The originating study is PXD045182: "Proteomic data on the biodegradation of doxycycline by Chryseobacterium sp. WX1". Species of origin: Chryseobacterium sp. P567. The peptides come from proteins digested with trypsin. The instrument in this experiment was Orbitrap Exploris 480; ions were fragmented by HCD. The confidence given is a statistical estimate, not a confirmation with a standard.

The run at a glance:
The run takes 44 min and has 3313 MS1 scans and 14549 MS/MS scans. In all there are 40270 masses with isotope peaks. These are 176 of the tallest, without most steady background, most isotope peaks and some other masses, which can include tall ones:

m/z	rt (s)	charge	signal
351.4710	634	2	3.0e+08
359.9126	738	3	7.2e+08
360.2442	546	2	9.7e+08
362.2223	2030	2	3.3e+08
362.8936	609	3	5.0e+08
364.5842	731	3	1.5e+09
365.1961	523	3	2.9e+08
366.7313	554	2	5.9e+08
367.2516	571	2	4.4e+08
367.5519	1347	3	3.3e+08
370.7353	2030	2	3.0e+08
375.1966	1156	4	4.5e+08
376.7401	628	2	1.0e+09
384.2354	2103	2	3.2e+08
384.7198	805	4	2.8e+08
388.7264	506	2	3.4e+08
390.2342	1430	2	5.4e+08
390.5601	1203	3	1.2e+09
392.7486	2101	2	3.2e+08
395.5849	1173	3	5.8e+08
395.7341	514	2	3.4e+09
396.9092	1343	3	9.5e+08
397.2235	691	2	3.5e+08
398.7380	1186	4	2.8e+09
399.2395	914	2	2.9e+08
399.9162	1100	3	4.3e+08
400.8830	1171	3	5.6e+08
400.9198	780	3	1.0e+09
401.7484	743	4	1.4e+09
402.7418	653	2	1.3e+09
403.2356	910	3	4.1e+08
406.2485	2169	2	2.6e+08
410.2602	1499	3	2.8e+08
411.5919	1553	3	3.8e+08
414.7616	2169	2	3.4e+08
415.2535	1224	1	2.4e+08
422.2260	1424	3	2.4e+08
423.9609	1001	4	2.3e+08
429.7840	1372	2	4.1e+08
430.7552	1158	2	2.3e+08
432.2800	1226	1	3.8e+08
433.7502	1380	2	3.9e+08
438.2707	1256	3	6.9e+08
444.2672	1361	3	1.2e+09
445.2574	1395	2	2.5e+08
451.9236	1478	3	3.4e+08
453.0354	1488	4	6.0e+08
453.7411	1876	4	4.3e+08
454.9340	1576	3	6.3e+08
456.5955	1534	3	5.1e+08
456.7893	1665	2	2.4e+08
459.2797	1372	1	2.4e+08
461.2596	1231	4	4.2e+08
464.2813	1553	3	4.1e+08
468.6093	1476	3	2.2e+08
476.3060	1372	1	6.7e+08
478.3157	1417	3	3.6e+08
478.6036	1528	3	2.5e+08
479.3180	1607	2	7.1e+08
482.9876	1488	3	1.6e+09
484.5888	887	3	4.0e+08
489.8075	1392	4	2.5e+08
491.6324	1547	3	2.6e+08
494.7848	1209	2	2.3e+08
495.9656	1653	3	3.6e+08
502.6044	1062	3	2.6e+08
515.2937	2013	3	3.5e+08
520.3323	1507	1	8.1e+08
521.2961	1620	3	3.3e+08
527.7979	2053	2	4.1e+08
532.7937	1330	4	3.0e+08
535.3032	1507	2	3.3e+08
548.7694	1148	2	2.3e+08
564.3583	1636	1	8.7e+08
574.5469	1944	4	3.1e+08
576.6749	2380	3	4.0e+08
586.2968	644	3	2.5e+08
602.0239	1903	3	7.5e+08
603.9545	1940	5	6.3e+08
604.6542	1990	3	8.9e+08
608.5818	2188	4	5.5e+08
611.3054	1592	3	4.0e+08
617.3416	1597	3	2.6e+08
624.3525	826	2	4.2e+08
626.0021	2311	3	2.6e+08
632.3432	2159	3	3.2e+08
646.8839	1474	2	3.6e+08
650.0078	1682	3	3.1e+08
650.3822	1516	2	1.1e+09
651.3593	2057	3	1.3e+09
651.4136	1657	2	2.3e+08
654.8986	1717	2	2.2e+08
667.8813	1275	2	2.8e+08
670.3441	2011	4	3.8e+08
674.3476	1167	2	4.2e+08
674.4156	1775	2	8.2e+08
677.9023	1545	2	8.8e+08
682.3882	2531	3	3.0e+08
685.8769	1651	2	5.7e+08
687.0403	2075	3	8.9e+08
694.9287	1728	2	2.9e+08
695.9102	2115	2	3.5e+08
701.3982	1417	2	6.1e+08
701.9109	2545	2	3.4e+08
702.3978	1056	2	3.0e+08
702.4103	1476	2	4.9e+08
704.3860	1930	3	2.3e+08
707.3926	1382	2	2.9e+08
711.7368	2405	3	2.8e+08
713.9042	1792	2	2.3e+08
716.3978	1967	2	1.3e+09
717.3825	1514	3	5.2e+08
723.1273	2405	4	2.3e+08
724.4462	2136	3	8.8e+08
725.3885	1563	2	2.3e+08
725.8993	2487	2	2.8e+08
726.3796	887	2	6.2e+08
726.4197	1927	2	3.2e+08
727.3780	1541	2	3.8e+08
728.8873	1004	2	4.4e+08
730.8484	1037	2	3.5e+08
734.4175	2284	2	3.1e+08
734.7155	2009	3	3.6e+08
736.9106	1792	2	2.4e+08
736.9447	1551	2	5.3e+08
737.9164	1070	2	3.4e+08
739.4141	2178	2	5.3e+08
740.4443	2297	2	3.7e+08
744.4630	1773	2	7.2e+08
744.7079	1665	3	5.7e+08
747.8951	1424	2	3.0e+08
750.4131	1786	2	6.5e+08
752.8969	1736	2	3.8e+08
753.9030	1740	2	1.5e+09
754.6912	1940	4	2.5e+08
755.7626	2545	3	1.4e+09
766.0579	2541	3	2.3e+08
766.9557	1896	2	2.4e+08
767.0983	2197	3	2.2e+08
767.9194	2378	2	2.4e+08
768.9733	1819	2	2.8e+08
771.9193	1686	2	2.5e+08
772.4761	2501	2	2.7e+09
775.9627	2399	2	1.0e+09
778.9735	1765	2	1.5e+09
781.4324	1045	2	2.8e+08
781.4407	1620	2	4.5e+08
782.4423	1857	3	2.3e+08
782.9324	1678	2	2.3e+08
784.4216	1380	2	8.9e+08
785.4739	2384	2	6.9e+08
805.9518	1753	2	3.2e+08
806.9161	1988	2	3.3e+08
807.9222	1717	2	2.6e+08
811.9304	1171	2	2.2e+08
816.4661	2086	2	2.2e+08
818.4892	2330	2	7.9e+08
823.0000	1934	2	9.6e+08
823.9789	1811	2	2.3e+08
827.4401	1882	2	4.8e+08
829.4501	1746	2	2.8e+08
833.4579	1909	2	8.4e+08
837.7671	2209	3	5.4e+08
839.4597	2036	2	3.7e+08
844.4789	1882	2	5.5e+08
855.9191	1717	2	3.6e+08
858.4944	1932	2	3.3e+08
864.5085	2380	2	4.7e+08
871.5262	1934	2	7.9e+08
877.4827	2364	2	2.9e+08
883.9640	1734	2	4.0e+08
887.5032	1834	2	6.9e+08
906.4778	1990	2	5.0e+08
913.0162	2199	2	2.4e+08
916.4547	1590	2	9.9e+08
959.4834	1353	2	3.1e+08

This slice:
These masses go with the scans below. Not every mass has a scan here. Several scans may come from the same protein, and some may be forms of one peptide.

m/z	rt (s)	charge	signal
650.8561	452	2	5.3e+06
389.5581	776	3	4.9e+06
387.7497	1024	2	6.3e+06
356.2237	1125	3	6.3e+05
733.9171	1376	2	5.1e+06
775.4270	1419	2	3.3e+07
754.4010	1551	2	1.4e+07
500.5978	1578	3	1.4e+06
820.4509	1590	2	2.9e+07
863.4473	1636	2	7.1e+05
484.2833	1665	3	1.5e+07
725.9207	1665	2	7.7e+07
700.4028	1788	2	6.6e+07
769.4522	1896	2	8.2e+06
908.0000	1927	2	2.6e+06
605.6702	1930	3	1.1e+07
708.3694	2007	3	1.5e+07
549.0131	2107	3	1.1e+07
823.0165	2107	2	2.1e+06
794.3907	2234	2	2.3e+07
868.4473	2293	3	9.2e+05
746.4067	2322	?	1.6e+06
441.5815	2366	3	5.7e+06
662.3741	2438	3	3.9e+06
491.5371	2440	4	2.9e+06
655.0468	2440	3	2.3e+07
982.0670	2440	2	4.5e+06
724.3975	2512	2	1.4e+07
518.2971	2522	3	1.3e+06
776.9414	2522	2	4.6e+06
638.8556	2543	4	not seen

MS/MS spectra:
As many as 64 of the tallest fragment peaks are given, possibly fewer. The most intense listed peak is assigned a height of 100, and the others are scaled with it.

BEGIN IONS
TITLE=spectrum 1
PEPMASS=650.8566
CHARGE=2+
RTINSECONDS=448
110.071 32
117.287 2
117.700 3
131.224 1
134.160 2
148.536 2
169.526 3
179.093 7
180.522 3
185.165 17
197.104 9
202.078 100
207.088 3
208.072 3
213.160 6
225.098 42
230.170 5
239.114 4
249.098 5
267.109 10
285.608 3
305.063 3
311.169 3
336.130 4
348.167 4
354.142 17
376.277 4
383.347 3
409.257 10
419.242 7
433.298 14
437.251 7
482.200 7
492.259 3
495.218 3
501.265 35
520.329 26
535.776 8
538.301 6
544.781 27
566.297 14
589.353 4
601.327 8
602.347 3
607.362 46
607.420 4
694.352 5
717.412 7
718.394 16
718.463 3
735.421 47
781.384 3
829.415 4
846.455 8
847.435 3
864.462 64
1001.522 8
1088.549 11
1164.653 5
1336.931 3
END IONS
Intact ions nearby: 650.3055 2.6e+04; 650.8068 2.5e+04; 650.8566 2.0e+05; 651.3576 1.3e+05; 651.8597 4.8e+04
Annotation: 376.28 -> y1+ +K[+229.1629], 433.30 -> y2+ +G, 520.33 -> y3+ +S, 607.36 -> y4+ +S, 735.42 -> y5+ +Q, 864.46 -> y6+ +E, 1001.52 -> y7+ +H, 501.27 -> y7++, 1088.55 -> y8+ +S, 544.78 -> y8++, 601.33 -> y9++ +I, 213.16 -> b2+ +VI, 437.25 -> b4+ +SH, 566.30 -> b5+ +E, 694.35 -> b6+ +Q, 781.38 -> b7+ +S, 589.35 -> y4-H2O+, 717.41 -> y5-H2O+, 718.39 -> y5-NH3+, 846.46 -> y6-H2O+, 847.44 -> y6-NH3+, 492.26 -> y7-H2O++, 535.78 -> y8-H2O++, 419.24 -> b4-H2O+, 185.17 -> a2+, 409.26 -> a4+, 538.30 -> a5+, 197.10 -> internal SH-CO, 207.09 -> internal SH-H2O, 225.10 -> internal SH, 239.11 -> internal HE-CO, 249.10 -> internal HE-H2O, 267.11 -> internal HE, 336.13 -> internal SHE-H2O, 354.14 -> internal SHE, 482.20 -> internal SHEQ, 110.07 -> immonium H, 230.17 -> cleaved tag
Best hit: VISHEQSSGK[+229.1629]
Probability correct: 99%
From: Electron transfer flavoprotein subunit alpha/FixB family protein (EG352_04240, A0A1Z3W113, Chryseobacterium indologenes)

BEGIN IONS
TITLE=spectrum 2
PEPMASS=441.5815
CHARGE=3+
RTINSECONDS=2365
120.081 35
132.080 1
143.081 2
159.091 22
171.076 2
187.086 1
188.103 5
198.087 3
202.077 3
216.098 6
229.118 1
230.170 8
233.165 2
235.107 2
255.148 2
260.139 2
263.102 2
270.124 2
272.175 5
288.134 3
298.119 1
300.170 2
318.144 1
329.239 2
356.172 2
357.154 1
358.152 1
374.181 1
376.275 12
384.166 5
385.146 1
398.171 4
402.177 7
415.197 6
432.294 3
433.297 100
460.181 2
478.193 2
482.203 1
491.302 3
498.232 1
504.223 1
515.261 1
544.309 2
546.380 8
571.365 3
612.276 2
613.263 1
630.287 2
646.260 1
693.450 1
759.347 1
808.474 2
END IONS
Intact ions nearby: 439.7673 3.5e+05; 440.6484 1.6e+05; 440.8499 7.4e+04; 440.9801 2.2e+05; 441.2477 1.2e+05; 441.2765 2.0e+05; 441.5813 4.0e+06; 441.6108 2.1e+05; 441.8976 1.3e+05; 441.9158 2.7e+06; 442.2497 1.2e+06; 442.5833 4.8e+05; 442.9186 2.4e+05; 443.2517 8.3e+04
Annotation: 376.28 -> y1+ +K[+229.1629], 433.30 -> y2+ +G, 546.38 -> y3+ +I, 693.45 -> y4+ +F, 808.47 -> y5+ +D, 216.10 -> b2+ +NT, 402.18 -> b3+ +W, 515.26 -> b4+ +I, 630.29 -> b5+ +D, 198.09 -> b2-H2O+, 384.17 -> b3-H2O+, 385.15 -> b3-NH3+, 498.23 -> b4-NH3+, 612.28 -> b5-H2O+, 613.26 -> b5-NH3+, 759.35 -> b6-H2O+, 188.10 -> a2+, 374.18 -> a3+, 229.12 -> internal ID, 235.11 -> internal DF-CO, 260.14 -> internal TW-CO, 263.10 -> internal DF, 270.12 -> internal TW-H2O, 272.18 -> internal WI-CO, 288.13 -> internal TW, 300.17 -> internal WI, 415.20 -> internal WID, 120.08 -> immonium F, 159.09 -> immonium W, 230.17 -> cleaved tag
Best hit: NTWIDFIGK[+229.1629]
Probability correct: 99%
From: Multifunctional fusion protein (secD, A0A411DM27, Chryseobacterium indologenes)

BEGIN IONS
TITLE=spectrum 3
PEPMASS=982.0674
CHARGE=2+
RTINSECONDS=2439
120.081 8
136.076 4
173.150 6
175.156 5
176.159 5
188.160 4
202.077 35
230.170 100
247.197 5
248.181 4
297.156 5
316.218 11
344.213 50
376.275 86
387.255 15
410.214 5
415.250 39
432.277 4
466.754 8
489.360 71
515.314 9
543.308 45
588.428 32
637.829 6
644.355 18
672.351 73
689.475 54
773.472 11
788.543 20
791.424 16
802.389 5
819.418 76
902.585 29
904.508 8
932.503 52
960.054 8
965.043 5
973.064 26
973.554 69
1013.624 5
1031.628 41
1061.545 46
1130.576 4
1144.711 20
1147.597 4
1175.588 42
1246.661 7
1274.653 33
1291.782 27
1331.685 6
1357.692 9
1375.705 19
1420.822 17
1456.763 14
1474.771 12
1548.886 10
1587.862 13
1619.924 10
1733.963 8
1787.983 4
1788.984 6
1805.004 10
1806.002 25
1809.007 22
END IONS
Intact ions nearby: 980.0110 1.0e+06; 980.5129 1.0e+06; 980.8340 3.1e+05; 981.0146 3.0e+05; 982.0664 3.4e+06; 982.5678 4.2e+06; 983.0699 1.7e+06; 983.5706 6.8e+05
Annotation: 376.28 -> y1+ +K[+229.1629], 489.36 -> y2+ +L, 588.43 -> y3+ +V, 689.48 -> y4+ +T, 788.54 -> y5+ +V, 902.59 -> y6+ +N, 1031.63 -> y7+ +E, 1144.71 -> y8+ +I, 1291.78 -> y9+ +F, 1420.82 -> y10+ +E, 1548.89 -> y11+ +Q, 1619.92 -> y12+ +A, 344.21 -> b1+ +[+229.1629]-N, 415.25 -> b2+ +A, 543.31 -> b3+ +Q, 672.35 -> b4+ +E, 819.42 -> b5+ +F, 932.50 -> b6+ +I, 1061.55 -> b7+ +E, 1175.59 -> b8+ +N, 1274.65 -> b9+ +V, 1375.71 -> b10+ +T, 1474.77 -> b11+ +V, 1587.86 -> b12+ +L, 1013.62 -> y7-H2O+, 802.39 -> b5-NH3+, 1357.69 -> b10-H2O+, 1456.76 -> b11-H2O+, 316.22 -> a1+, 387.26 -> a2+, 515.31 -> a3+, 644.36 -> a4+, 791.42 -> a5+, 904.51 -> a6+, 1147.60 -> a8+, 1246.66 -> a9+, 973.06 -> p-H2O++, 973.55 -> p-NH3++, 120.08 -> immonium F, 230.17 -> cleaved tag
Best hit: [+229.1629]-NAQEFIENVTVLK[+229.1629]
Probability correct: 99%
From: Cytosol non-specific dipeptidase (EU348_15410, A0A411DQ37, Chryseobacterium indologenes)

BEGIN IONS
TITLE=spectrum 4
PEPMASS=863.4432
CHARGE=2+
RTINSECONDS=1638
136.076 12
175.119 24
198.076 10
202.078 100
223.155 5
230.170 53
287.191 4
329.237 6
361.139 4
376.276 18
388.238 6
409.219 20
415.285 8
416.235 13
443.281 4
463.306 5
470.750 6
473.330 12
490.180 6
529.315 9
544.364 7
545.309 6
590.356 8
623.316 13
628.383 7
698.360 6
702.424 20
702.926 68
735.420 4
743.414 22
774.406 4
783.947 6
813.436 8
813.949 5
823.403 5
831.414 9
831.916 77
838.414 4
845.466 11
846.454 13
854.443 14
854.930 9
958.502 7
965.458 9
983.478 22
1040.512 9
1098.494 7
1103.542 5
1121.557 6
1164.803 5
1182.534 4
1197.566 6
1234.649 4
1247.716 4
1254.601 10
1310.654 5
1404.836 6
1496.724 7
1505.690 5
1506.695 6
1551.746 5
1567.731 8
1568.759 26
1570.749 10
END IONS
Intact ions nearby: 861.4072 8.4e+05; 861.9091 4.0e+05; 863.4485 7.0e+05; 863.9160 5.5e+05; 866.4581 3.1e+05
Annotation: 175.12 -> y1+ +R, 983.48 -> y8+, 1098.49 -> y9+ +N[+0.9840], 1197.57 -> y10+ +V, 1310.65 -> y11+ +I, 287.19 -> b1+ +[+229.1629]-G, 416.24 -> b2+ +E, 529.32 -> b3+ +I, 628.38 -> b4+ +V, 743.41 -> b5+ +N[+0.9840], 958.50 -> b7+ +QS, 1121.56 -> b8+ +Y, 1234.65 -> b9+ +L, 1551.75 -> b12+ +TSE, 965.46 -> y8-H2O+, 1103.54 -> b8-H2O+, 388.24 -> a2+, 854.44 -> p-H2O++, 854.93 -> p-NH3++, 136.08 -> immonium Y, 230.17 -> cleaved tag
Best hit: [+229.1629]-GEIVN[+0.9840]QSYLTSER
Probability correct: 99%
From: Elongation factor 4 (lepA, A0A411DS79, Chryseobacterium indologenes)

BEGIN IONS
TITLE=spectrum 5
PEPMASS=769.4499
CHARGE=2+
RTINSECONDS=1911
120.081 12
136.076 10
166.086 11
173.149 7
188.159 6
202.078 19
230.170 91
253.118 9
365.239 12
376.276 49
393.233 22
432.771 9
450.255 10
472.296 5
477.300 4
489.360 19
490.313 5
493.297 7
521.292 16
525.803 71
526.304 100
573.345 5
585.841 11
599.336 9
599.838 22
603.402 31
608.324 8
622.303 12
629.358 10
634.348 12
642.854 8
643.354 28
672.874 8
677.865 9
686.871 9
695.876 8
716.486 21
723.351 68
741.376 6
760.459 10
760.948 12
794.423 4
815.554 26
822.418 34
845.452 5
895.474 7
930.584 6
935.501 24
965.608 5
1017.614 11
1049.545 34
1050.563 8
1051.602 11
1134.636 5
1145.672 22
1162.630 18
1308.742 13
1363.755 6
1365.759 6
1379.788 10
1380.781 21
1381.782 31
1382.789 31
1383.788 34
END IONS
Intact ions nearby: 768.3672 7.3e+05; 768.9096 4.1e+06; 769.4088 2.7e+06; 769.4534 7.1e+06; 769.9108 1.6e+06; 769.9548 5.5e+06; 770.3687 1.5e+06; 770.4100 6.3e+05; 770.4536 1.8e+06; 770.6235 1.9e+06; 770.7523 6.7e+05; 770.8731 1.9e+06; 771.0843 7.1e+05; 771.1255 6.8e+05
Annotation: 376.28 -> y1+ +K[+229.1629], 489.36 -> y2+ +I, 603.40 -> y3+ +N, 716.49 -> y4+ +I, 815.55 -> y5+ +V, 930.58 -> y6+ +N[+0.9840], 1017.61 -> y7+ +S, 1145.67 -> y9+ +GA, 573.35 -> y9++, 393.23 -> b1+ +[+229.1629]-Y, 450.26 -> b2+ +G, 521.29 -> b3+ +A, 608.32 -> b4+ +S, 723.35 -> b5+ +N[+0.9840], 822.42 -> b6+ +V, 935.50 -> b7+ +I, 1049.55 -> b8+ +N, 1162.63 -> b9+ +I, 365.24 -> a1+, 493.30 -> a3+, 794.42 -> a6+, 1134.64 -> a9+, 136.08 -> immonium Y, 230.17 -> cleaved tag
Best hit: [+229.1629]-YGASN[+0.9840]VINIK[+229.1629]
Probability correct: 99%
From: Electron transfer flavoprotein subunit alpha/FixB family protein (EG352_04240, A0A1Z3W113, Chryseobacterium indologenes)

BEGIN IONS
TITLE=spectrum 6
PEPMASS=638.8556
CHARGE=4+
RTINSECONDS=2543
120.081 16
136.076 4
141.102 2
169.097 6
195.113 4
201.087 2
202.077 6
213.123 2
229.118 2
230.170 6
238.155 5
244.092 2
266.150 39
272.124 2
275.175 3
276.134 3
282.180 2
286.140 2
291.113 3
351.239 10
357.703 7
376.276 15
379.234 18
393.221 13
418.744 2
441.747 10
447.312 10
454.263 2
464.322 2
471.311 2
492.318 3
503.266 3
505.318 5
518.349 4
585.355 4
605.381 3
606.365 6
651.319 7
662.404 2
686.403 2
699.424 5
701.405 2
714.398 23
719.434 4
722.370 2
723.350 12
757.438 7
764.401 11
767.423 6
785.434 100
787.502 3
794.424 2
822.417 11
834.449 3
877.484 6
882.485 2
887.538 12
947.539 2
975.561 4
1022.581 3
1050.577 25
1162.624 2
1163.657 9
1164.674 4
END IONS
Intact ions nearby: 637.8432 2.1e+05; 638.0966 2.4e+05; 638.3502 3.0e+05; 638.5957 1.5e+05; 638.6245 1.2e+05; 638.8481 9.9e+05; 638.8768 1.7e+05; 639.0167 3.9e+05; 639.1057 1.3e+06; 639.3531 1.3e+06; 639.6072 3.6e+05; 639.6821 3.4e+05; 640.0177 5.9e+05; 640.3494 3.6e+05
Annotation: 376.28 -> y1+ +K[+229.1629], 505.32 -> y2+ +E, 606.37 -> y3+ +T, 887.54 -> y6+ +PAL, 503.27 -> b3+ +[+229.1629]-SAD, 723.35 -> b5+ +YG, 822.42 -> b6+ +V, 686.40 -> y10-NH3++, 794.42 -> a6+, 120.08 -> immonium F, 136.08 -> immonium Y, 230.17 -> cleaved tag
Best hit: [+229.1629]-SADYGVVGDAFQIIPALTEK[+229.1629]
Probability correct: 90%
From: Electron transfer flavoprotein subunit alpha/FixB family protein (EG352_04240, A0A1Z3W113, Chryseobacterium indologenes)

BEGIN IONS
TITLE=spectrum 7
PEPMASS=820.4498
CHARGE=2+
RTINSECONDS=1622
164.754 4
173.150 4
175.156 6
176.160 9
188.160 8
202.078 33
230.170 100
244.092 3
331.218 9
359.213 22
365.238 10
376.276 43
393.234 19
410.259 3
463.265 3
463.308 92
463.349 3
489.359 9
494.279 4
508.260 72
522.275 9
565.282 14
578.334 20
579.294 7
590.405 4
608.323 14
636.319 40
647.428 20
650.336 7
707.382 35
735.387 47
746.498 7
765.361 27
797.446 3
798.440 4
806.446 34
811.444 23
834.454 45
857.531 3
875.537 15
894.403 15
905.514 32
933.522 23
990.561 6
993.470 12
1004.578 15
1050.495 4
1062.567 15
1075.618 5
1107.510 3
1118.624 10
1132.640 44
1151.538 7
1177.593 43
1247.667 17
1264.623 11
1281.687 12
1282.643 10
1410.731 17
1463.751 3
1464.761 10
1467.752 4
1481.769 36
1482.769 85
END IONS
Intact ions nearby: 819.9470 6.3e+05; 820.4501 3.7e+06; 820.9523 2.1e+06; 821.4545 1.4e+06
Annotation: 376.28 -> y1+ +K[+229.1629], 489.36 -> y2+ +L, 590.41 -> y3+ +T, 647.43 -> y4+ +G, 746.50 -> y5+ +V, 875.54 -> y6+ +E, 990.56 -> y7+ +D, 1118.62 -> y9+ +GA, 1281.69 -> y10+ +Y, 359.21 -> b1+ +[+229.1629]-E, 522.28 -> b2+ +Y, 579.29 -> b3+ +G, 650.34 -> b4+ +A, 765.36 -> b5+ +D, 894.40 -> b6+ +E, 993.47 -> b7+ +V, 1050.50 -> b8+ +G, 1151.54 -> b9+ +T, 1264.62 -> b10+ +L, 365.24 -> y5-NH3++, 857.53 -> y6-H2O+, 331.22 -> a1+, 494.28 -> a2+, 811.44 -> p-H2O++, 244.09 -> internal GAD, 230.17 -> cleaved tag
Best hit: [+229.1629]-EYGADEVGTLK[+229.1629]
Probability correct: 99%
From: Elongation factor 4 (lepA, A0A411DS79, Chryseobacterium indologenes)

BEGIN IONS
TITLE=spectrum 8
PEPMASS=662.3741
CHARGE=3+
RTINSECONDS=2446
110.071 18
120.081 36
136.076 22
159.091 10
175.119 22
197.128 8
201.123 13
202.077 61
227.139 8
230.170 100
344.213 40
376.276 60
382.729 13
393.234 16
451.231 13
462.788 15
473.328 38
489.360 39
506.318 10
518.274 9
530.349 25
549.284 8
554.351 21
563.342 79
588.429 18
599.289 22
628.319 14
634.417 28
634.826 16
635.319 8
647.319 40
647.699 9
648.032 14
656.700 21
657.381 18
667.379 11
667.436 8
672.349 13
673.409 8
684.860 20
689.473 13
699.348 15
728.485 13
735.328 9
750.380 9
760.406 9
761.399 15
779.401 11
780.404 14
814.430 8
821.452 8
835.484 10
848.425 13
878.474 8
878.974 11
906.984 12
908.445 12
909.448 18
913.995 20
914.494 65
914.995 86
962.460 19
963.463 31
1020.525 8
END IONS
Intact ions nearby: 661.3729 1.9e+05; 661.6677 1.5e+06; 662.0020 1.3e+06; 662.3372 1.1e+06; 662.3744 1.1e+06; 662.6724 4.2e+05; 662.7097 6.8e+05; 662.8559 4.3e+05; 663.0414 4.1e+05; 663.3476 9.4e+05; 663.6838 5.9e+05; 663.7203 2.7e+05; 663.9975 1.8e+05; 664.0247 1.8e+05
Relative to scan 3, this peptide measures about 21.98 Da heavier. Recurring here: scan 3's b1+, b4+, y1+, y2+, y3+ and y4+.
Annotation: 376.28 -> y1+ +K[+229.1629], 489.36 -> y2+ +L, 588.43 -> y3+ +V, 689.47 -> y4+ +T, 657.38 -> y9++, 821.45 -> y12++ +AQE, 344.21 -> b1+ +[+229.1629]-N, 672.35 -> b4+ +AQE, 914.49 -> b6-H2O+, 656.70 -> p-NH3+++, 120.08 -> immonium F, 230.17 -> cleaved tag
Best hit: [+229.1629]-NAQEFIENVTVLK[+229.1629] + a sodium ion in place of a proton (+21.982 Da) (site open)
Probability correct: 90%
From: Cytosol non-specific dipeptidase (EU348_15410, A0A411DQ37, Chryseobacterium indologenes)

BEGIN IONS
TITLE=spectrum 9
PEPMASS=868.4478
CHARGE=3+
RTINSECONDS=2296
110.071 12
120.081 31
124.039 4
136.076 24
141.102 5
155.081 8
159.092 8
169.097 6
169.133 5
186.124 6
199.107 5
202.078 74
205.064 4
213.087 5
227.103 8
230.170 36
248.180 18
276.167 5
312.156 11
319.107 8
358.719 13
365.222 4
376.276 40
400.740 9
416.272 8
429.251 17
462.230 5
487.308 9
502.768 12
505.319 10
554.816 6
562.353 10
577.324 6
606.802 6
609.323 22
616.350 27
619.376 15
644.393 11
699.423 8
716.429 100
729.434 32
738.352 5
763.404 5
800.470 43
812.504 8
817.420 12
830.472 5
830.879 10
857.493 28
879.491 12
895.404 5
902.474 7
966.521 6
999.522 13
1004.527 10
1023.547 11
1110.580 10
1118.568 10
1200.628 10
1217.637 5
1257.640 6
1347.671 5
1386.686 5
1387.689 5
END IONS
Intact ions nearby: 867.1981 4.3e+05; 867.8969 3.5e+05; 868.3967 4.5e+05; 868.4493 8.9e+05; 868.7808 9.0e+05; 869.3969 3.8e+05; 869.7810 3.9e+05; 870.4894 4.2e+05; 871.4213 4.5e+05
Annotation: 376.28 -> y1+ +K[+229.1629], 562.35 -> y2+ +W, 619.38 -> y3+ +G, 716.43 -> y4+ +P, 358.72 -> y4++, 879.49 -> y5+ +Y, 966.52 -> y6+ +S, 1023.55 -> y7+ +G, 1110.58 -> y8+ +S, 1257.64 -> y9+ +F, 1386.69 -> y10+ +E, 416.27 -> b2+ +[+229.1629]-SV, 487.31 -> b3+ +A, 616.35 -> b4+ +E, 729.43 -> b5+ +L, 800.47 -> b6+ +A, 857.49 -> b7+ +G, 1004.53 -> b8+ +M[+15.9949], 1118.57 -> b9+ +N, 1217.64 -> b10+ +V, 155.08 -> internal PG, 205.06 -> internal GM[+15.9949], 319.11 -> internal GM[+15.9949]N, 120.08 -> immonium F, 136.08 -> immonium Y, 159.09 -> immonium W, 230.17 -> cleaved tag, 1387.69 -> y10+ 13C
Best hit: [+229.1629]-SVAELAGM[+15.9949]NVEFSGSYPGWK[+229.1629]
Probability correct: 99%
From: Cytosol non-specific dipeptidase (EU348_15410, A0A411DQ37, Chryseobacterium indologenes)

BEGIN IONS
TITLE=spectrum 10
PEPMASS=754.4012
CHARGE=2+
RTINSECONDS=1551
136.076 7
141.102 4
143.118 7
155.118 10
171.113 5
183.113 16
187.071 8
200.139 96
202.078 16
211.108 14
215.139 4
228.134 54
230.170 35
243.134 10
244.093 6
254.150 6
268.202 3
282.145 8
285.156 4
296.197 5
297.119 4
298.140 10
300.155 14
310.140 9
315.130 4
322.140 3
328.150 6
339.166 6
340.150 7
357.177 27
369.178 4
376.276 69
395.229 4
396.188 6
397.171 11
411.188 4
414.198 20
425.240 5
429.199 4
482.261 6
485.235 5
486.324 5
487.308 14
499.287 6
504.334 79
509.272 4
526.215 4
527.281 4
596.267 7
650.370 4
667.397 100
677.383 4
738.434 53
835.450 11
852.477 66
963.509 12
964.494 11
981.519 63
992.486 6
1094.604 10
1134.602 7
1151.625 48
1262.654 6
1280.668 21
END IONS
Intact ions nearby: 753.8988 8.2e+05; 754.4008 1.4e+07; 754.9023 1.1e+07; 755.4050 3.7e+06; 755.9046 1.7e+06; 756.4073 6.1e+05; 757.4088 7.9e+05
Annotation: 376.28 -> y1+ +K[+229.1629], 504.33 -> y2+ +Q, 667.40 -> y3+ +Y, 738.43 -> y4+ +A, 852.48 -> y5+ +N, 981.52 -> y6+ +E, 1094.60 -> y7+ +L, 1151.63 -> y8+ +G, 1280.67 -> y9+ +E, 228.13 -> b2+ +NL, 357.18 -> b3+ +E, 414.20 -> b4+ +G, 527.28 -> b5+ +L, 486.32 -> y2-H2O+, 487.31 -> y2-NH3+, 650.37 -> y3-NH3+, 835.45 -> y5-NH3+, 963.51 -> y6-H2O+, 964.49 -> y6-NH3+, 482.26 -> y6-H2O++, 1134.60 -> y8-NH3+, 1262.65 -> y9-H2O+, 211.11 -> b2-NH3+, 339.17 -> b3-H2O+, 340.15 -> b3-NH3+, 396.19 -> b4-H2O+, 397.17 -> b4-NH3+, 509.27 -> b5-H2O+, 200.14 -> a2+, 499.29 -> a5+, 143.12 -> internal GL-CO, 171.11 -> internal GL, 187.07 -> internal EG, 215.14 -> internal LE-CO, 243.13 -> internal LE, 244.09 -> internal EN, 282.15 -> internal LEG-H2O, 297.12 -> internal ENA-H2O, 300.16 -> internal LEG, 315.13 -> internal ENA, 429.20 -> internal EGLE, 136.08 -> immonium Y, 230.17 -> cleaved tag
Best hit: NLEGLENAYQK[+229.1629]
Probability correct: 99%
From: a variant or close relative of Alanine--tRNA ligase (alaS, A0AAJ1VKA2, Chryseobacterium gambrini)

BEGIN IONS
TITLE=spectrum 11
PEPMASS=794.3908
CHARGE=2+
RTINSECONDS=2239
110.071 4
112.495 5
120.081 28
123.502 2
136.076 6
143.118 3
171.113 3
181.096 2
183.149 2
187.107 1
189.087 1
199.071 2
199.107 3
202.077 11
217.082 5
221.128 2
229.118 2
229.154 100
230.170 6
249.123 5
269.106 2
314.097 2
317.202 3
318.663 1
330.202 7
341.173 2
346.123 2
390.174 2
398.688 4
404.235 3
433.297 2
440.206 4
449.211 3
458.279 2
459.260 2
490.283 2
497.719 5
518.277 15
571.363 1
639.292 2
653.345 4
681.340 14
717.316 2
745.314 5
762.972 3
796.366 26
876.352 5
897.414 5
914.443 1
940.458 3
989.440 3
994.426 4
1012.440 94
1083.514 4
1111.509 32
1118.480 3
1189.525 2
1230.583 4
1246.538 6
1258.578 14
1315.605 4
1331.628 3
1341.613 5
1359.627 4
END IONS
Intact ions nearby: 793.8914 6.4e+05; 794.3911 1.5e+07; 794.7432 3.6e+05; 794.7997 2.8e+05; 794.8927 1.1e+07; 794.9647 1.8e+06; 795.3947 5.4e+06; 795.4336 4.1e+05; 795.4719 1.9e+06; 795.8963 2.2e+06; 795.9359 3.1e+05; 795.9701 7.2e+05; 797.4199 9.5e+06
Annotation: 229.15 -> y2+ +PL, 330.20 -> y3+ +T, 317.20 -> b1+ +[+229.1629]-S, 404.24 -> b2+ +S, 518.28 -> b3+ +N, 681.34 -> b4+ +Y, 796.37 -> b5+ +D, 897.41 -> b6+ +T, 1012.44 -> b7+ +D, 1111.51 -> b8+ +V, 1258.58 -> b9+ +F, 1359.63 -> b10+ +T, 459.26 -> y4-H2O+, 994.43 -> b7-H2O+, 1341.61 -> b10-H2O+, 490.28 -> a3+, 653.35 -> a4+, 1083.51 -> a8+, 1230.58 -> a9+, 1331.63 -> a10+, 171.11 -> internal TP-CO, 181.10 -> internal TP-H2O, 189.09 -> internal DT-CO, 199.07 -> internal DT-H2O, 199.11 -> internal TP, 217.08 -> internal DT, 221.13 -> internal FT-CO, 249.12 -> internal FT, 120.08 -> immonium F, 136.08 -> immonium Y, 230.17 -> cleaved tag
Best hit: [+229.1629]-SSNYDTDVFTPL
Probability correct: 99%
From: Alanine--tRNA ligase (alaS, A0AAJ1VKA2, Chryseobacterium gambrini)

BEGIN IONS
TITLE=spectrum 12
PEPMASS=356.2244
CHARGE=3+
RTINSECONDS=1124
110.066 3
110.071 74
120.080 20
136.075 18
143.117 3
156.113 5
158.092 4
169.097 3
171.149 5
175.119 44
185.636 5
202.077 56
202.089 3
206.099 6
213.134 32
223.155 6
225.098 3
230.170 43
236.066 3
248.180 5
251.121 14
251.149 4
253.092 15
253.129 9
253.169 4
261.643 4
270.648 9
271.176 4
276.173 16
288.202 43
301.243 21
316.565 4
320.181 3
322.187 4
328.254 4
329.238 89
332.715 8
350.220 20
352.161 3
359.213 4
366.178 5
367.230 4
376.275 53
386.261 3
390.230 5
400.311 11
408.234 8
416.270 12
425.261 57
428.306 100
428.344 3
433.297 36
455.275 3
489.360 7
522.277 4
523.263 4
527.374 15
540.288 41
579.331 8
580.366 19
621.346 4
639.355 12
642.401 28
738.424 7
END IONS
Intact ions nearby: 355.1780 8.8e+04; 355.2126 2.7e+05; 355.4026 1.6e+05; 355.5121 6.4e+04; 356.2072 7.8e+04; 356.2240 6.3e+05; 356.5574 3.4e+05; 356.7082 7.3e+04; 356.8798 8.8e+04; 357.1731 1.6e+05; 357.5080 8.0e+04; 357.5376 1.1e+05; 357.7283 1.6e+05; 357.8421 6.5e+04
Annotation: 175.12 -> y1+ +R, 288.20 -> y2+ +I, 425.26 -> y3+ +H, 213.13 -> y3++, 540.29 -> y4+ +D, 270.65 -> y4++, 639.36 -> y5+ +V, 320.18 -> y5++, 738.42 -> y6+ +V, 329.24 -> b1+ +[+229.1629]-V, 428.31 -> b2+ +V, 527.37 -> b3+ +V, 642.40 -> b4+ +D, 390.23 -> b5++ +H, 158.09 -> y1-NH3+, 271.18 -> y2-NH3+, 408.23 -> y3-NH3+, 522.28 -> y4-H2O+, 523.26 -> y4-NH3+, 261.64 -> y4-H2O++, 621.35 -> y5-H2O+, 301.24 -> a1+, 400.31 -> a2+, 350.22 -> p-H2O+++, 223.16 -> internal HI-CO, 225.10 -> internal DH-CO, 251.15 -> internal HI, 253.09 -> internal DH, 352.16 -> internal VDH, 366.18 -> internal DHI, 110.07 -> immonium H, 230.17 -> cleaved tag
Best hit: [+229.1629]-VVVDHIR
Probability correct: 99%
From: Alanine--tRNA ligase (alaS, A0AAJ1VKA2, Chryseobacterium gambrini)

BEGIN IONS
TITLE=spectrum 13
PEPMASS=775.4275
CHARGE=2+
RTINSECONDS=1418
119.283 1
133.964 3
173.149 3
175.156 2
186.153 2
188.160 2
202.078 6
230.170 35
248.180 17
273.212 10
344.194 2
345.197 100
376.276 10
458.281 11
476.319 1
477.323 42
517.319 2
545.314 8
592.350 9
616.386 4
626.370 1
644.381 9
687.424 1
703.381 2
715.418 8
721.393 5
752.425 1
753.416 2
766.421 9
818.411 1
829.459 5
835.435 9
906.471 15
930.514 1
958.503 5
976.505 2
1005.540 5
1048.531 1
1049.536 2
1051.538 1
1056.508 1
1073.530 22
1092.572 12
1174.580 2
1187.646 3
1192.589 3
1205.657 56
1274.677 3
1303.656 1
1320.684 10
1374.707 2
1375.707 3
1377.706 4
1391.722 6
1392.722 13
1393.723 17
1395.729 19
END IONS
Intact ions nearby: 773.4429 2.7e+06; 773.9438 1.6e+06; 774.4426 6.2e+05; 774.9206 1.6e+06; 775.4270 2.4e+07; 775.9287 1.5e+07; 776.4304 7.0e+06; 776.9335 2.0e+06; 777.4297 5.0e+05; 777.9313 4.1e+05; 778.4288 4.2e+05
Annotation: 376.28 -> y1+ +K[+229.1629], 477.32 -> y2+ +T, 592.35 -> y3+ +D, 721.39 -> y4+ +E, 835.44 -> y5+ +N, 906.47 -> y6+ +A, 1005.54 -> y7+ +V, 1092.57 -> y8+ +S, 1205.66 -> y9+ +L, 345.20 -> b1+ +[+229.1629]-N[+0.9840], 458.28 -> b2+ +L, 545.31 -> b3+ +S, 644.38 -> b4+ +V, 715.42 -> b5+ +A, 829.46 -> b6+ +N, 958.50 -> b7+ +E, 1073.53 -> b8+ +D, 1174.58 -> b9+ +T, 703.38 -> y4-H2O+, 818.41 -> y5-NH3+, 1187.65 -> y9-H2O+, 626.37 -> b4-H2O+, 1056.51 -> b8-NH3+, 517.32 -> a3+, 616.39 -> a4+, 687.42 -> a5+, 930.51 -> a7+, 766.42 -> p-H2O++, 230.17 -> cleaved tag
Best hit: [+229.1629]-N[+0.9840]LSVANEDTK[+229.1629]
Probability correct: 99%
From: Electron transfer flavoprotein subunit alpha/FixB family protein (EG352_04240, A0A1Z3W113, Chryseobacterium indologenes)

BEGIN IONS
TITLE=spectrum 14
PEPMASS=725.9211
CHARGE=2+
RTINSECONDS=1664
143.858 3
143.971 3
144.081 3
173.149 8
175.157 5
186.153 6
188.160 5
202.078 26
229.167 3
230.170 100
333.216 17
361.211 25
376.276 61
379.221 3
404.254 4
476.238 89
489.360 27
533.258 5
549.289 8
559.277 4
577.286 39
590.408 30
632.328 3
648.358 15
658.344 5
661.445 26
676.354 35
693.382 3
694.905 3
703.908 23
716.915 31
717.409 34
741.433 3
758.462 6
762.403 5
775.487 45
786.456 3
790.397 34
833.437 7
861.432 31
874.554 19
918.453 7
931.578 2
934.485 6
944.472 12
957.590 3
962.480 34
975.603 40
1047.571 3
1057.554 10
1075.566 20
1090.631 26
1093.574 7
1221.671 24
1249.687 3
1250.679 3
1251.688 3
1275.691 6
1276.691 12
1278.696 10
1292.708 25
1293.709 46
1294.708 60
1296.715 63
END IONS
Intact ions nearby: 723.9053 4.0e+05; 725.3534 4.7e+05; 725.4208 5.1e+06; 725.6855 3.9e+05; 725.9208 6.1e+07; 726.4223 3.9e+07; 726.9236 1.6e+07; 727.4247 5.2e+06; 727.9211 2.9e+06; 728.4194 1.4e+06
Annotation: 376.28 -> y1+ +K[+229.1629], 489.36 -> y2+ +L, 590.41 -> y3+ +T, 661.45 -> y4+ +A, 775.49 -> y5+ +N, 874.55 -> y6+ +V, 975.60 -> y7+ +T, 1090.63 -> y8+ +D, 361.21 -> b1+ +[+229.1629]-M, 476.24 -> b2+ +D, 577.29 -> b3+ +T, 676.35 -> b4+ +V, 790.40 -> b5+ +N, 861.43 -> b6+ +A, 962.48 -> b7+ +T, 1075.57 -> b8+ +L, 758.46 -> y5-NH3+, 957.59 -> y7-H2O+, 559.28 -> b3-H2O+, 658.34 -> b4-H2O+, 944.47 -> b7-H2O+, 1057.55 -> b8-H2O+, 333.22 -> a1+, 549.29 -> a3+, 648.36 -> a4+, 762.40 -> a5+, 833.44 -> a6+, 934.49 -> a7+, 1047.57 -> a8+, 716.92 -> p-H2O++, 717.41 -> p-NH3++, 230.17 -> cleaved tag
Best hit: [+229.1629]-MDTVNATLK[+229.1629]
Probability correct: 99%
From: Acyl carrier protein (EU348_06890, A0A411DKM9, Chryseobacterium indologenes)

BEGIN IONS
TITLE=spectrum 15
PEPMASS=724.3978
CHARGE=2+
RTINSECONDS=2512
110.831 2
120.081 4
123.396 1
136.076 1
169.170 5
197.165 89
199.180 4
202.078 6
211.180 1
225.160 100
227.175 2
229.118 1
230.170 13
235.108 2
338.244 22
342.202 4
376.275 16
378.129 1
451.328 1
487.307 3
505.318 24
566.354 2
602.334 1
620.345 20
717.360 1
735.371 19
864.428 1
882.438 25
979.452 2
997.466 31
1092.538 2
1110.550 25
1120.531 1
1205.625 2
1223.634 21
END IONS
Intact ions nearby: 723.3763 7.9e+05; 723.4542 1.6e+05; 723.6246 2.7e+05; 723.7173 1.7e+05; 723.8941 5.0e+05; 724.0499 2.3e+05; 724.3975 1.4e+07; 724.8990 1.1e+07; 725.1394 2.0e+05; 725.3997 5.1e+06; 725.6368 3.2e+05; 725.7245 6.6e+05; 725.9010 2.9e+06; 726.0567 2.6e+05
Annotation: none
Best hit: not identified

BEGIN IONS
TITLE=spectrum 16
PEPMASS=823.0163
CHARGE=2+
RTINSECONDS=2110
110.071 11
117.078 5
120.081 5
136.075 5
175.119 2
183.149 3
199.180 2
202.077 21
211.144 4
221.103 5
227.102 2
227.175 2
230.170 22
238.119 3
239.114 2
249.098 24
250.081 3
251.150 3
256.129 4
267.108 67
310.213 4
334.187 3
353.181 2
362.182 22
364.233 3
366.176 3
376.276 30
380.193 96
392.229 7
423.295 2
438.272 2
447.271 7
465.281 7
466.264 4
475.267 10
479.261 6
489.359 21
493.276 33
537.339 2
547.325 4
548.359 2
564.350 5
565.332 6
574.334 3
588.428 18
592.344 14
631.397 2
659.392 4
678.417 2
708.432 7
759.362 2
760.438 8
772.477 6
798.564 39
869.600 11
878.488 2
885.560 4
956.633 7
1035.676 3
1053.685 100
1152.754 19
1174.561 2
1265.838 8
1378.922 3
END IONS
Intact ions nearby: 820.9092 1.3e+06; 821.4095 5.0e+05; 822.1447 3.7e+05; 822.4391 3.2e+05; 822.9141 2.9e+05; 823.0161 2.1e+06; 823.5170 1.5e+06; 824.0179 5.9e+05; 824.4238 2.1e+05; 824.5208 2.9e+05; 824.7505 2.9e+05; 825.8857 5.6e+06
Annotation: 376.28 -> y1+ +K[+229.1629], 489.36 -> y2+ +L, 588.43 -> y3+ +V, 798.56 -> y5+ +PI, 869.60 -> y6+ +A, 956.63 -> y7+ +S, 1053.69 -> y8+ +P, 1152.75 -> y9+ +V, 1265.84 -> y10+ +I, 1378.92 -> y11+ +L, 267.11 -> b2+ +EH, 380.19 -> b3+ +L, 493.28 -> b4+ +I, 592.34 -> b5+ +V, 1035.68 -> y8-H2O+, 249.10 -> b2-H2O+, 362.18 -> b3-H2O+, 475.27 -> b4-H2O+, 574.33 -> b5-H2O+, 239.11 -> a2+, 465.28 -> a4+, 564.35 -> a5+, 183.15 -> internal PI-CO, 199.18 -> internal LI-CO, 211.14 -> internal PI, 227.18 -> internal LI, 238.12 -> internal PSA-H2O, 251.15 -> internal HL, 256.13 -> internal PSA, 310.21 -> internal IVP, 353.18 -> internal PSAP, 364.23 -> internal HLI, 423.30 -> internal LIVP, 466.26 -> internal PSAPI, 565.33 -> internal PSAPIV, 110.07 -> immonium H, 230.17 -> cleaved tag
Best hit: EHLIVPSAPIVLK[+229.1629]
Probability correct: 99%
From: Alanine--tRNA ligase (alaS, A0AAJ1VKA2, Chryseobacterium gambrini)

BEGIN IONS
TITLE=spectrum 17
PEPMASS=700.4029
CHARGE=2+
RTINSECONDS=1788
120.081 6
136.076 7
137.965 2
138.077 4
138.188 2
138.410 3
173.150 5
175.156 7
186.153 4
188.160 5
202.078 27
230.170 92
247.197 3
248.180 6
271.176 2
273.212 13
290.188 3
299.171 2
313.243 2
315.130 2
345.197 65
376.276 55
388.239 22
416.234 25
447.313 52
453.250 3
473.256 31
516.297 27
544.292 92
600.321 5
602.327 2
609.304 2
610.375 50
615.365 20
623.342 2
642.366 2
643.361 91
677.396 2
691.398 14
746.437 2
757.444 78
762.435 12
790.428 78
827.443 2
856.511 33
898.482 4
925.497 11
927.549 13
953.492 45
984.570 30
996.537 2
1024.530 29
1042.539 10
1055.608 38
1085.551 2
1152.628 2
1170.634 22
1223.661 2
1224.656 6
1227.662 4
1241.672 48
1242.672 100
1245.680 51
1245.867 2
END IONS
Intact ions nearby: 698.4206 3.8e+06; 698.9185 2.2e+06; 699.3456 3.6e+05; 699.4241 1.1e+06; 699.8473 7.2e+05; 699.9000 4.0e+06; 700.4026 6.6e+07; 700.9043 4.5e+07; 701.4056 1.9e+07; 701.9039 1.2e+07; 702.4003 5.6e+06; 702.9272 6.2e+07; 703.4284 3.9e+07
Annotation: 376.28 -> y1+ +K[+229.1629], 447.31 -> y2+ +A, 610.38 -> y3+ +Y, 757.44 -> y4+ +F, 856.51 -> y5+ +V, 927.55 -> y6+ +A, 984.57 -> y7+ +G, 1055.61 -> y8+ +A, 345.20 -> b1+ +[+229.1629]-D, 416.23 -> b2+ +A, 473.26 -> b3+ +G, 544.29 -> b4+ +A, 643.36 -> b5+ +V, 790.43 -> b6+ +F, 953.49 -> b7+ +Y, 1024.53 -> b8+ +A, 388.24 -> a2+, 516.30 -> a4+, 615.37 -> a5+, 762.44 -> a6+, 925.50 -> a7+, 996.54 -> a8+, 691.40 -> p-H2O++, 299.17 -> internal AGAV, 120.08 -> immonium F, 136.08 -> immonium Y, 230.17 -> cleaved tag
Best hit: [+229.1629]-DAGAVFYAK[+229.1629]
Probability correct: 99%
From: Alanine--tRNA ligase (alaS, A0AAJ1VKA2, Chryseobacterium gambrini)

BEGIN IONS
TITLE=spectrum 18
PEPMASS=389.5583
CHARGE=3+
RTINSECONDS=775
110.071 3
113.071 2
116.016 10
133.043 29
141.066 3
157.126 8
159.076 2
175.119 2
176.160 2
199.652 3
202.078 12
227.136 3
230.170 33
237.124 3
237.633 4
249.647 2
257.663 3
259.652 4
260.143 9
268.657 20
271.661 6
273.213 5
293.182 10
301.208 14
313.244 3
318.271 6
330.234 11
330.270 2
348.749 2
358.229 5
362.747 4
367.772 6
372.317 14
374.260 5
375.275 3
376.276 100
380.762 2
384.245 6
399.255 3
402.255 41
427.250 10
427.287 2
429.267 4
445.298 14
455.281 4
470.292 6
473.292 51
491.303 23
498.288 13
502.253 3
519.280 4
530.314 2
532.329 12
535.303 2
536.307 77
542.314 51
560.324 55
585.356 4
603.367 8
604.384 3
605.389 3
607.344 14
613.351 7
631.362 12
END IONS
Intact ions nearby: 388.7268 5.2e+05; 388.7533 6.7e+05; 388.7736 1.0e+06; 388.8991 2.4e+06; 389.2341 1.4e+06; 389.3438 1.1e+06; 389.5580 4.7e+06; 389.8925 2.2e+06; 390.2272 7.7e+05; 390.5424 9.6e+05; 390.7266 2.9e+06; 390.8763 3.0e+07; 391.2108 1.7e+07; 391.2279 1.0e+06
Annotation: 376.28 -> y1+ +K[+229.1629], 536.31 -> y2+ +C[+57.0215], 268.66 -> y2++, 607.34 -> y3+ +A, 301.21 -> b1+ +[+229.1629]-A, 402.26 -> b2+ +T, 473.29 -> b3+ +A, 560.32 -> b4+ +S, 631.36 -> b5+ +A, 519.28 -> y2-NH3+, 260.14 -> y2-NH3++, 384.25 -> b2-H2O+, 455.28 -> b3-H2O+, 542.31 -> b4-H2O+, 613.35 -> b5-H2O+, 273.21 -> a1+, 374.26 -> a2+, 445.30 -> a3+, 532.33 -> a4+, 603.37 -> a5+, 141.07 -> internal AS-H2O, 159.08 -> internal AS, 133.04 -> immonium C(cam), 230.17 -> cleaved tag
Best hit: [+229.1629]-ATASAC[+57.0215]K[+229.1629]
Probability correct: 99%
From: Uncharacterized protein (EU348_13485, A0A411DPA4, Chryseobacterium indologenes)

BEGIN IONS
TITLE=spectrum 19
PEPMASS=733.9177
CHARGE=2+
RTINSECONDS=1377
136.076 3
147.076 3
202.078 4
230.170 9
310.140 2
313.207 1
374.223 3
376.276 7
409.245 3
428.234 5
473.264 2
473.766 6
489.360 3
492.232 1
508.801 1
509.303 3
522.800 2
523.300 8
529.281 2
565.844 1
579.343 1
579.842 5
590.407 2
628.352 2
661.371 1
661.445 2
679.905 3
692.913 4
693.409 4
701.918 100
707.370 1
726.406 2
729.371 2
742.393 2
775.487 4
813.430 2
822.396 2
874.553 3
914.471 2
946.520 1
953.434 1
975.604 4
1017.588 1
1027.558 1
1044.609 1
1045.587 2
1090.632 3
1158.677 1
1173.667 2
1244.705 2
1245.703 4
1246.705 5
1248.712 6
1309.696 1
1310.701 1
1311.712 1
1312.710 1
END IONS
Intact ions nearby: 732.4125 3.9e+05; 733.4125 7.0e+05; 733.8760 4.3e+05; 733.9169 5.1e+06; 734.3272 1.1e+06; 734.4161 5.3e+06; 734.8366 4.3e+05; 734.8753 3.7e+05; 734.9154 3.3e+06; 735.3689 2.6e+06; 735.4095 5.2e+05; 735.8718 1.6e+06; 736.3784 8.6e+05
Against scan 14, the neutral mass is about 15.99 Da heavier. The peaks in common include scan 14's y1+, y2+, y3+, y4+, y5+, y6+, y7+ and y8+. Shifted by that mass: scan 14's b2+ to 492.23.
Annotation: 376.28 -> y1+ +K[+229.1629], 489.36 -> y2+ +L, 590.41 -> y3+ +T, 661.45 -> y4+ +A, 775.49 -> y5+ +N, 874.55 -> y6+ +V, 975.60 -> y7+ +T, 1090.63 -> y8+ +D, 492.23 -> b2+ +[+229.1629]-M[+15.9949]D, 428.23 -> b2-CH4SO+, 529.28 -> b3-CH4SO+, 628.35 -> b4-CH4SO+, 742.39 -> b5-CH4SO+, 813.43 -> b6-CH4SO+, 1027.56 -> b8-CH4SO+, 701.92 -> p-CH4SO++, 230.17 -> cleaved tag
Best hit: [+229.1629]-M[+15.9949]DTVNATLK[+229.1629]
Probability correct: 90%
From: Acyl carrier protein (EU348_06890, A0A411DKM9, Chryseobacterium indologenes)

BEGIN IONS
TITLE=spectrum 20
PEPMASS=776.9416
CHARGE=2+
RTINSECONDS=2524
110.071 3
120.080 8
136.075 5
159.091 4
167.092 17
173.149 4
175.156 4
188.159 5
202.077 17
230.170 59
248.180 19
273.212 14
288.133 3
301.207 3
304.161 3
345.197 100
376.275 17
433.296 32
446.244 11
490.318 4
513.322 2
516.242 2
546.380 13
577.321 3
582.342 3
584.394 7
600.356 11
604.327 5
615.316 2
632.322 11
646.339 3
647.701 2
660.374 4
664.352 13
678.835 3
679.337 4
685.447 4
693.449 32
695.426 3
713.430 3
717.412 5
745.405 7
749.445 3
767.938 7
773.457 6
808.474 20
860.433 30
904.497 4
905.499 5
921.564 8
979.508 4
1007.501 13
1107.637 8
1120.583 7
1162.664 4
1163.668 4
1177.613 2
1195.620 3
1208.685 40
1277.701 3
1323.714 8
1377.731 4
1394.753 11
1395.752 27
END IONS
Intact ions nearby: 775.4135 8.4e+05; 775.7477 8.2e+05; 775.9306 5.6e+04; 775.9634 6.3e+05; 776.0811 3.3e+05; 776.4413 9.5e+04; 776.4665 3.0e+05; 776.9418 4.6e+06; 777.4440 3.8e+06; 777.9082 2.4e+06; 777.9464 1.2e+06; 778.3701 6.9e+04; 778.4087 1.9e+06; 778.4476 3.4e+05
Compared with scan 2, this peptide measures about 230.15 Da heavier. The peaks in common include that scan's y1+, y2+, y3+, y4+ and y5+. Shifted by that mass: that scan's b2+ to 446.24, b3+ to 632.32, b4+ to 745.41, b5+ to 860.43.
Annotation: 376.28 -> y1+ +K[+229.1629], 433.30 -> y2+ +G, 546.38 -> y3+ +I, 693.45 -> y4+ +F, 808.47 -> y5+ +D, 921.56 -> y6+ +I, 1107.64 -> y7+ +W, 1208.69 -> y8+ +T, 345.20 -> b1+ +[+229.1629]-N[+0.9840], 446.24 -> b2+ +T, 632.32 -> b3+ +W, 745.41 -> b4+ +I, 860.43 -> b5+ +D, 1007.50 -> b6+ +F, 1120.58 -> b7+ +I, 1177.61 -> b8+ +G, 604.33 -> a3+, 717.41 -> a4+, 979.51 -> a6+, 767.94 -> p-H2O++, 288.13 -> internal TW, 516.24 -> internal TWID, 120.08 -> immonium F, 159.09 -> immonium W, 230.17 -> cleaved tag
Best hit: [+229.1629]-N[+0.9840]TWIDFIGK[+229.1629]
Probability correct: 99%
From: Multifunctional fusion protein (secD, A0A411DM27, Chryseobacterium indologenes)

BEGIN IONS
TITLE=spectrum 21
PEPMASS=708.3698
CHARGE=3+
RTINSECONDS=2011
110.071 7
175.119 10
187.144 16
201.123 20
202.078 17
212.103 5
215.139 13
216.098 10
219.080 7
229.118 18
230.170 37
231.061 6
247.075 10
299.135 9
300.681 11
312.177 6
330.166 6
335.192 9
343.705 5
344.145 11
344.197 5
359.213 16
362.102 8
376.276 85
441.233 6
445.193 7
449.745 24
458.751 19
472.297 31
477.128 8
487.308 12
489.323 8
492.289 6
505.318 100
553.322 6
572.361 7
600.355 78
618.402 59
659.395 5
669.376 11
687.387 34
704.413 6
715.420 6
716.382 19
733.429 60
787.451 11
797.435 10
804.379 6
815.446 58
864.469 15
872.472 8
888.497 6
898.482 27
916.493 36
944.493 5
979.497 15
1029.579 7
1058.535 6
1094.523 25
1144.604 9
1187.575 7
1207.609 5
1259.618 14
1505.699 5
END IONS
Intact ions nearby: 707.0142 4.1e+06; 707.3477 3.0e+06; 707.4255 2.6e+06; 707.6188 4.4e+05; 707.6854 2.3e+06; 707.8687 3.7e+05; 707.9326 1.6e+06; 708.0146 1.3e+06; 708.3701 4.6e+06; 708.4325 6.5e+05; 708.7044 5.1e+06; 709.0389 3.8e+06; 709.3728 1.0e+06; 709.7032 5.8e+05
Annotation: 376.28 -> y1+ +K[+229.1629], 505.32 -> y2+ +E, 618.40 -> y3+ +L, 733.43 -> y4+ +D, 864.47 -> y5+ +M, 979.50 -> y6+ +D, 1094.52 -> y7+ +D, 1207.61 -> y8+ +L, 359.21 -> b1+ +[+229.1629]-E, 472.30 -> b2+ +L, 600.36 -> b3+ +Q, 687.39 -> b4+ +S, 815.45 -> b5+ +Q, 916.49 -> b6+ +T, 1029.58 -> b7+ +L, 1144.60 -> b8+ +D, 1505.70 -> b11+ +DMD, 487.31 -> y2-H2O+, 715.42 -> y4-H2O+, 669.38 -> b4-H2O+, 797.44 -> b5-H2O+, 898.48 -> b6-H2O+, 572.36 -> a3+, 659.40 -> a4+, 787.45 -> a5+, 888.50 -> a6+, 187.14 -> internal TL-CO, 201.12 -> internal LD-CO, 215.14 -> internal TL, 216.10 -> internal QS, 219.08 -> internal DM-CO, 229.12 -> internal LD, 231.06 -> internal DD, 247.08 -> internal DM, 330.17 -> internal TLD, 344.15 -> internal LDD, 362.10 -> internal DDM, 445.19 -> internal TLDD, 477.13 -> internal DDMD, 230.17 -> cleaved tag
Best hit: [+229.1629]-ELQSQTLDDMDLEK[+229.1629]
Probability correct: 99%
From: Elongation factor 4 (lepA, A0A411DS79, Chryseobacterium indologenes)

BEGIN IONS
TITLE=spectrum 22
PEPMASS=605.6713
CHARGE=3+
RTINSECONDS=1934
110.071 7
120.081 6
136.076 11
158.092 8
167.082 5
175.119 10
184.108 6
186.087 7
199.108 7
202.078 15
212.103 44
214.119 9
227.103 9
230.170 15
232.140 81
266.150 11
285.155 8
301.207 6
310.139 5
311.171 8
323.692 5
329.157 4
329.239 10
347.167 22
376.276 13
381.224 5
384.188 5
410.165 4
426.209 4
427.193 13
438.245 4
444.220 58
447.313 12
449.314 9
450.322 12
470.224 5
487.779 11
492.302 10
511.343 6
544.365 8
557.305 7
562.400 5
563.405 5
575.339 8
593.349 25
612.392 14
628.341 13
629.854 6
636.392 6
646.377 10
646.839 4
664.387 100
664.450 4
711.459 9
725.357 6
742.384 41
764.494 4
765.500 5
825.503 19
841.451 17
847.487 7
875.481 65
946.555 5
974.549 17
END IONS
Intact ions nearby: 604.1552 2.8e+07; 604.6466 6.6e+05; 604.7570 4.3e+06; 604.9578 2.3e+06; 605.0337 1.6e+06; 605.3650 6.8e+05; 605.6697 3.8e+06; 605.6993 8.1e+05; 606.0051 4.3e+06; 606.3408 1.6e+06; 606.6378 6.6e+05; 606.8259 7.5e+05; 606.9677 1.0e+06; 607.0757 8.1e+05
Annotation: 175.12 -> y1+ +R, 232.14 -> y2+ +G, 347.17 -> y3+ +N[+0.9840], 444.22 -> y4+ +P, 557.31 -> y5+ +I, 628.34 -> y6+ +A, 742.38 -> y7+ +N, 841.45 -> y8+ +V, 329.24 -> b1+ +[+229.1629]-V, 492.30 -> b2+ +Y, 593.35 -> b3+ +T, 664.39 -> b4+ +A, 875.48 -> b6+ +PN, 974.55 -> b7+ +V, 158.09 -> y1-NH3+, 329.16 -> y3-H2O+, 426.21 -> y4-H2O+, 427.19 -> y4-NH3+, 725.36 -> y7-NH3+, 575.34 -> b3-H2O+, 646.38 -> b4-H2O+, 636.39 -> a4+, 847.49 -> a6+, 946.56 -> a7+, 184.11 -> internal PN-CO, 186.09 -> internal NA, 212.10 -> internal PN, 214.12 -> internal NV, 285.16 -> internal VNA, 311.17 -> internal PNV, 384.19 -> internal TAPN, 136.08 -> immonium Y, 230.17 -> cleaved tag
Best hit: [+229.1629]-VYTAPNVVNAIPN[+0.9840]GR
Probability correct: 99%
From: Multifunctional fusion protein (secD, A0A411DM27, Chryseobacterium indologenes)

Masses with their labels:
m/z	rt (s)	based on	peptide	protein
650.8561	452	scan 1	VISHEQSSGK[+229.1629]	Electron transfer flavoprotein subunit alpha/FixB family protein (A0A1Z3W113)
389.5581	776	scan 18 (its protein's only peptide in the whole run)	[+229.1629]-ATASAC[+57.0215]K[+229.1629]	Uncharacterized protein (A0A411DPA4) (rests on one peptide)
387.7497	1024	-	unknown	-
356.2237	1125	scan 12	[+229.1629]-VVVDHIR	alaS
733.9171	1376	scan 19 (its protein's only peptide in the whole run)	[+229.1629]-M[+15.9949]DTVNATLK[+229.1629]	Acyl carrier protein (A0A411DKM9) (rests on one peptide)
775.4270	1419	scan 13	[+229.1629]-N[+0.9840]LSVANEDTK[+229.1629]	Electron transfer flavoprotein subunit alpha/FixB family protein (A0A1Z3W113)
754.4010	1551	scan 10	NLEGLENAYQK[+229.1629]	a variant or close relative of alaS
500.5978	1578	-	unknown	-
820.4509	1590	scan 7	[+229.1629]-EYGADEVGTLK[+229.1629]	lepA
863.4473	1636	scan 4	[+229.1629]-GEIVN[+0.9840]QSYLTSER	lepA
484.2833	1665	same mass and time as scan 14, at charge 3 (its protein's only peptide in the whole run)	[+229.1629]-MDTVNATLK[+229.1629]	Acyl carrier protein (A0A411DKM9) (rests on one peptide)
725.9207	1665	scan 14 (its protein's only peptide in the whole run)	[+229.1629]-MDTVNATLK[+229.1629]	Acyl carrier protein (A0A411DKM9) (rests on one peptide)
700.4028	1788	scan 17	[+229.1629]-DAGAVFYAK[+229.1629]	alaS
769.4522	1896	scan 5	[+229.1629]-YGASN[+0.9840]VINIK[+229.1629]	Electron transfer flavoprotein subunit alpha/FixB family protein (A0A1Z3W113)
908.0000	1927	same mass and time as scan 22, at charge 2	[+229.1629]-VYTAPNVVNAIPN[+0.9840]GR	secD
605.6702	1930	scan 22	[+229.1629]-VYTAPNVVNAIPN[+0.9840]GR	secD
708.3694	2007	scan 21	[+229.1629]-ELQSQTLDDMDLEK[+229.1629]	lepA
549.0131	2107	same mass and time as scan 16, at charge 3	EHLIVPSAPIVLK[+229.1629]	alaS
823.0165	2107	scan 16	EHLIVPSAPIVLK[+229.1629]	alaS
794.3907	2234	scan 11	[+229.1629]-SSNYDTDVFTPL	alaS
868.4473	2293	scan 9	[+229.1629]-SVAELAGM[+15.9949]NVEFSGSYPGWK[+229.1629]	Cytosol non-specific dipeptidase (A0A411DQ37)
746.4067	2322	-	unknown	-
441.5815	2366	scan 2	NTWIDFIGK[+229.1629]	secD
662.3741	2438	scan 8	[+229.1629]-NAQEFIENVTVLK[+229.1629] plus a sodium ion in place of a proton (+21.982 Da), site not determined	Cytosol non-specific dipeptidase (A0A411DQ37)
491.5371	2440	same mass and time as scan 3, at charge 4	[+229.1629]-NAQEFIENVTVLK[+229.1629]	Cytosol non-specific dipeptidase (A0A411DQ37)
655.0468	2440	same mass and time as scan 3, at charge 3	[+229.1629]-NAQEFIENVTVLK[+229.1629]	Cytosol non-specific dipeptidase (A0A411DQ37)
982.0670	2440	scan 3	[+229.1629]-NAQEFIENVTVLK[+229.1629]	Cytosol non-specific dipeptidase (A0A411DQ37)
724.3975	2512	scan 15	unknown	-
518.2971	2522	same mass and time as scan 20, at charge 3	[+229.1629]-N[+0.9840]TWIDFIGK[+229.1629]	secD
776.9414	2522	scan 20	[+229.1629]-N[+0.9840]TWIDFIGK[+229.1629]	secD
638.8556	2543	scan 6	[+229.1629]-SADYGVVGDAFQIIPALTEK[+229.1629]	Electron transfer flavoprotein subunit alpha/FixB family protein (A0A1Z3W113)

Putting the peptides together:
- Scans 1, 5, 6 and 13: 4 peptides of Electron transfer flavoprotein subunit alpha/FixB family protein (EG352_04240, A0A1Z3W113, Chryseobacterium indologenes). These scans cover residues 53-62, 170-189 and 290-309 of its 315 residues.
- Scans 2, 20 and 22: 2 peptides of Multifunctional fusion protein (secD, A0A411DM27, Chryseobacterium indologenes). These scans cover residues 400-414 and 632-640 of its 969 residues.
- Scans 3, 8 and 9: 2 peptides of Cytosol non-specific dipeptidase (EU348_15410, A0A411DQ37, Chryseobacterium indologenes). These scans cover residues 267-279 and 376-395 of its 480 residues.
- Scans 4, 7 and 21: 3 peptides of Elongation factor 4 (lepA, A0A411DS79, Chryseobacterium indologenes). These scans cover residues 35-48, 230-240 and 428-440 of its 598 residues.
- Scans 10, 11, 12, 16 and 17: 5 peptides of Alanine--tRNA ligase (alaS, A0AAJ1VKA2, Chryseobacterium gambrini) or of its close relatives.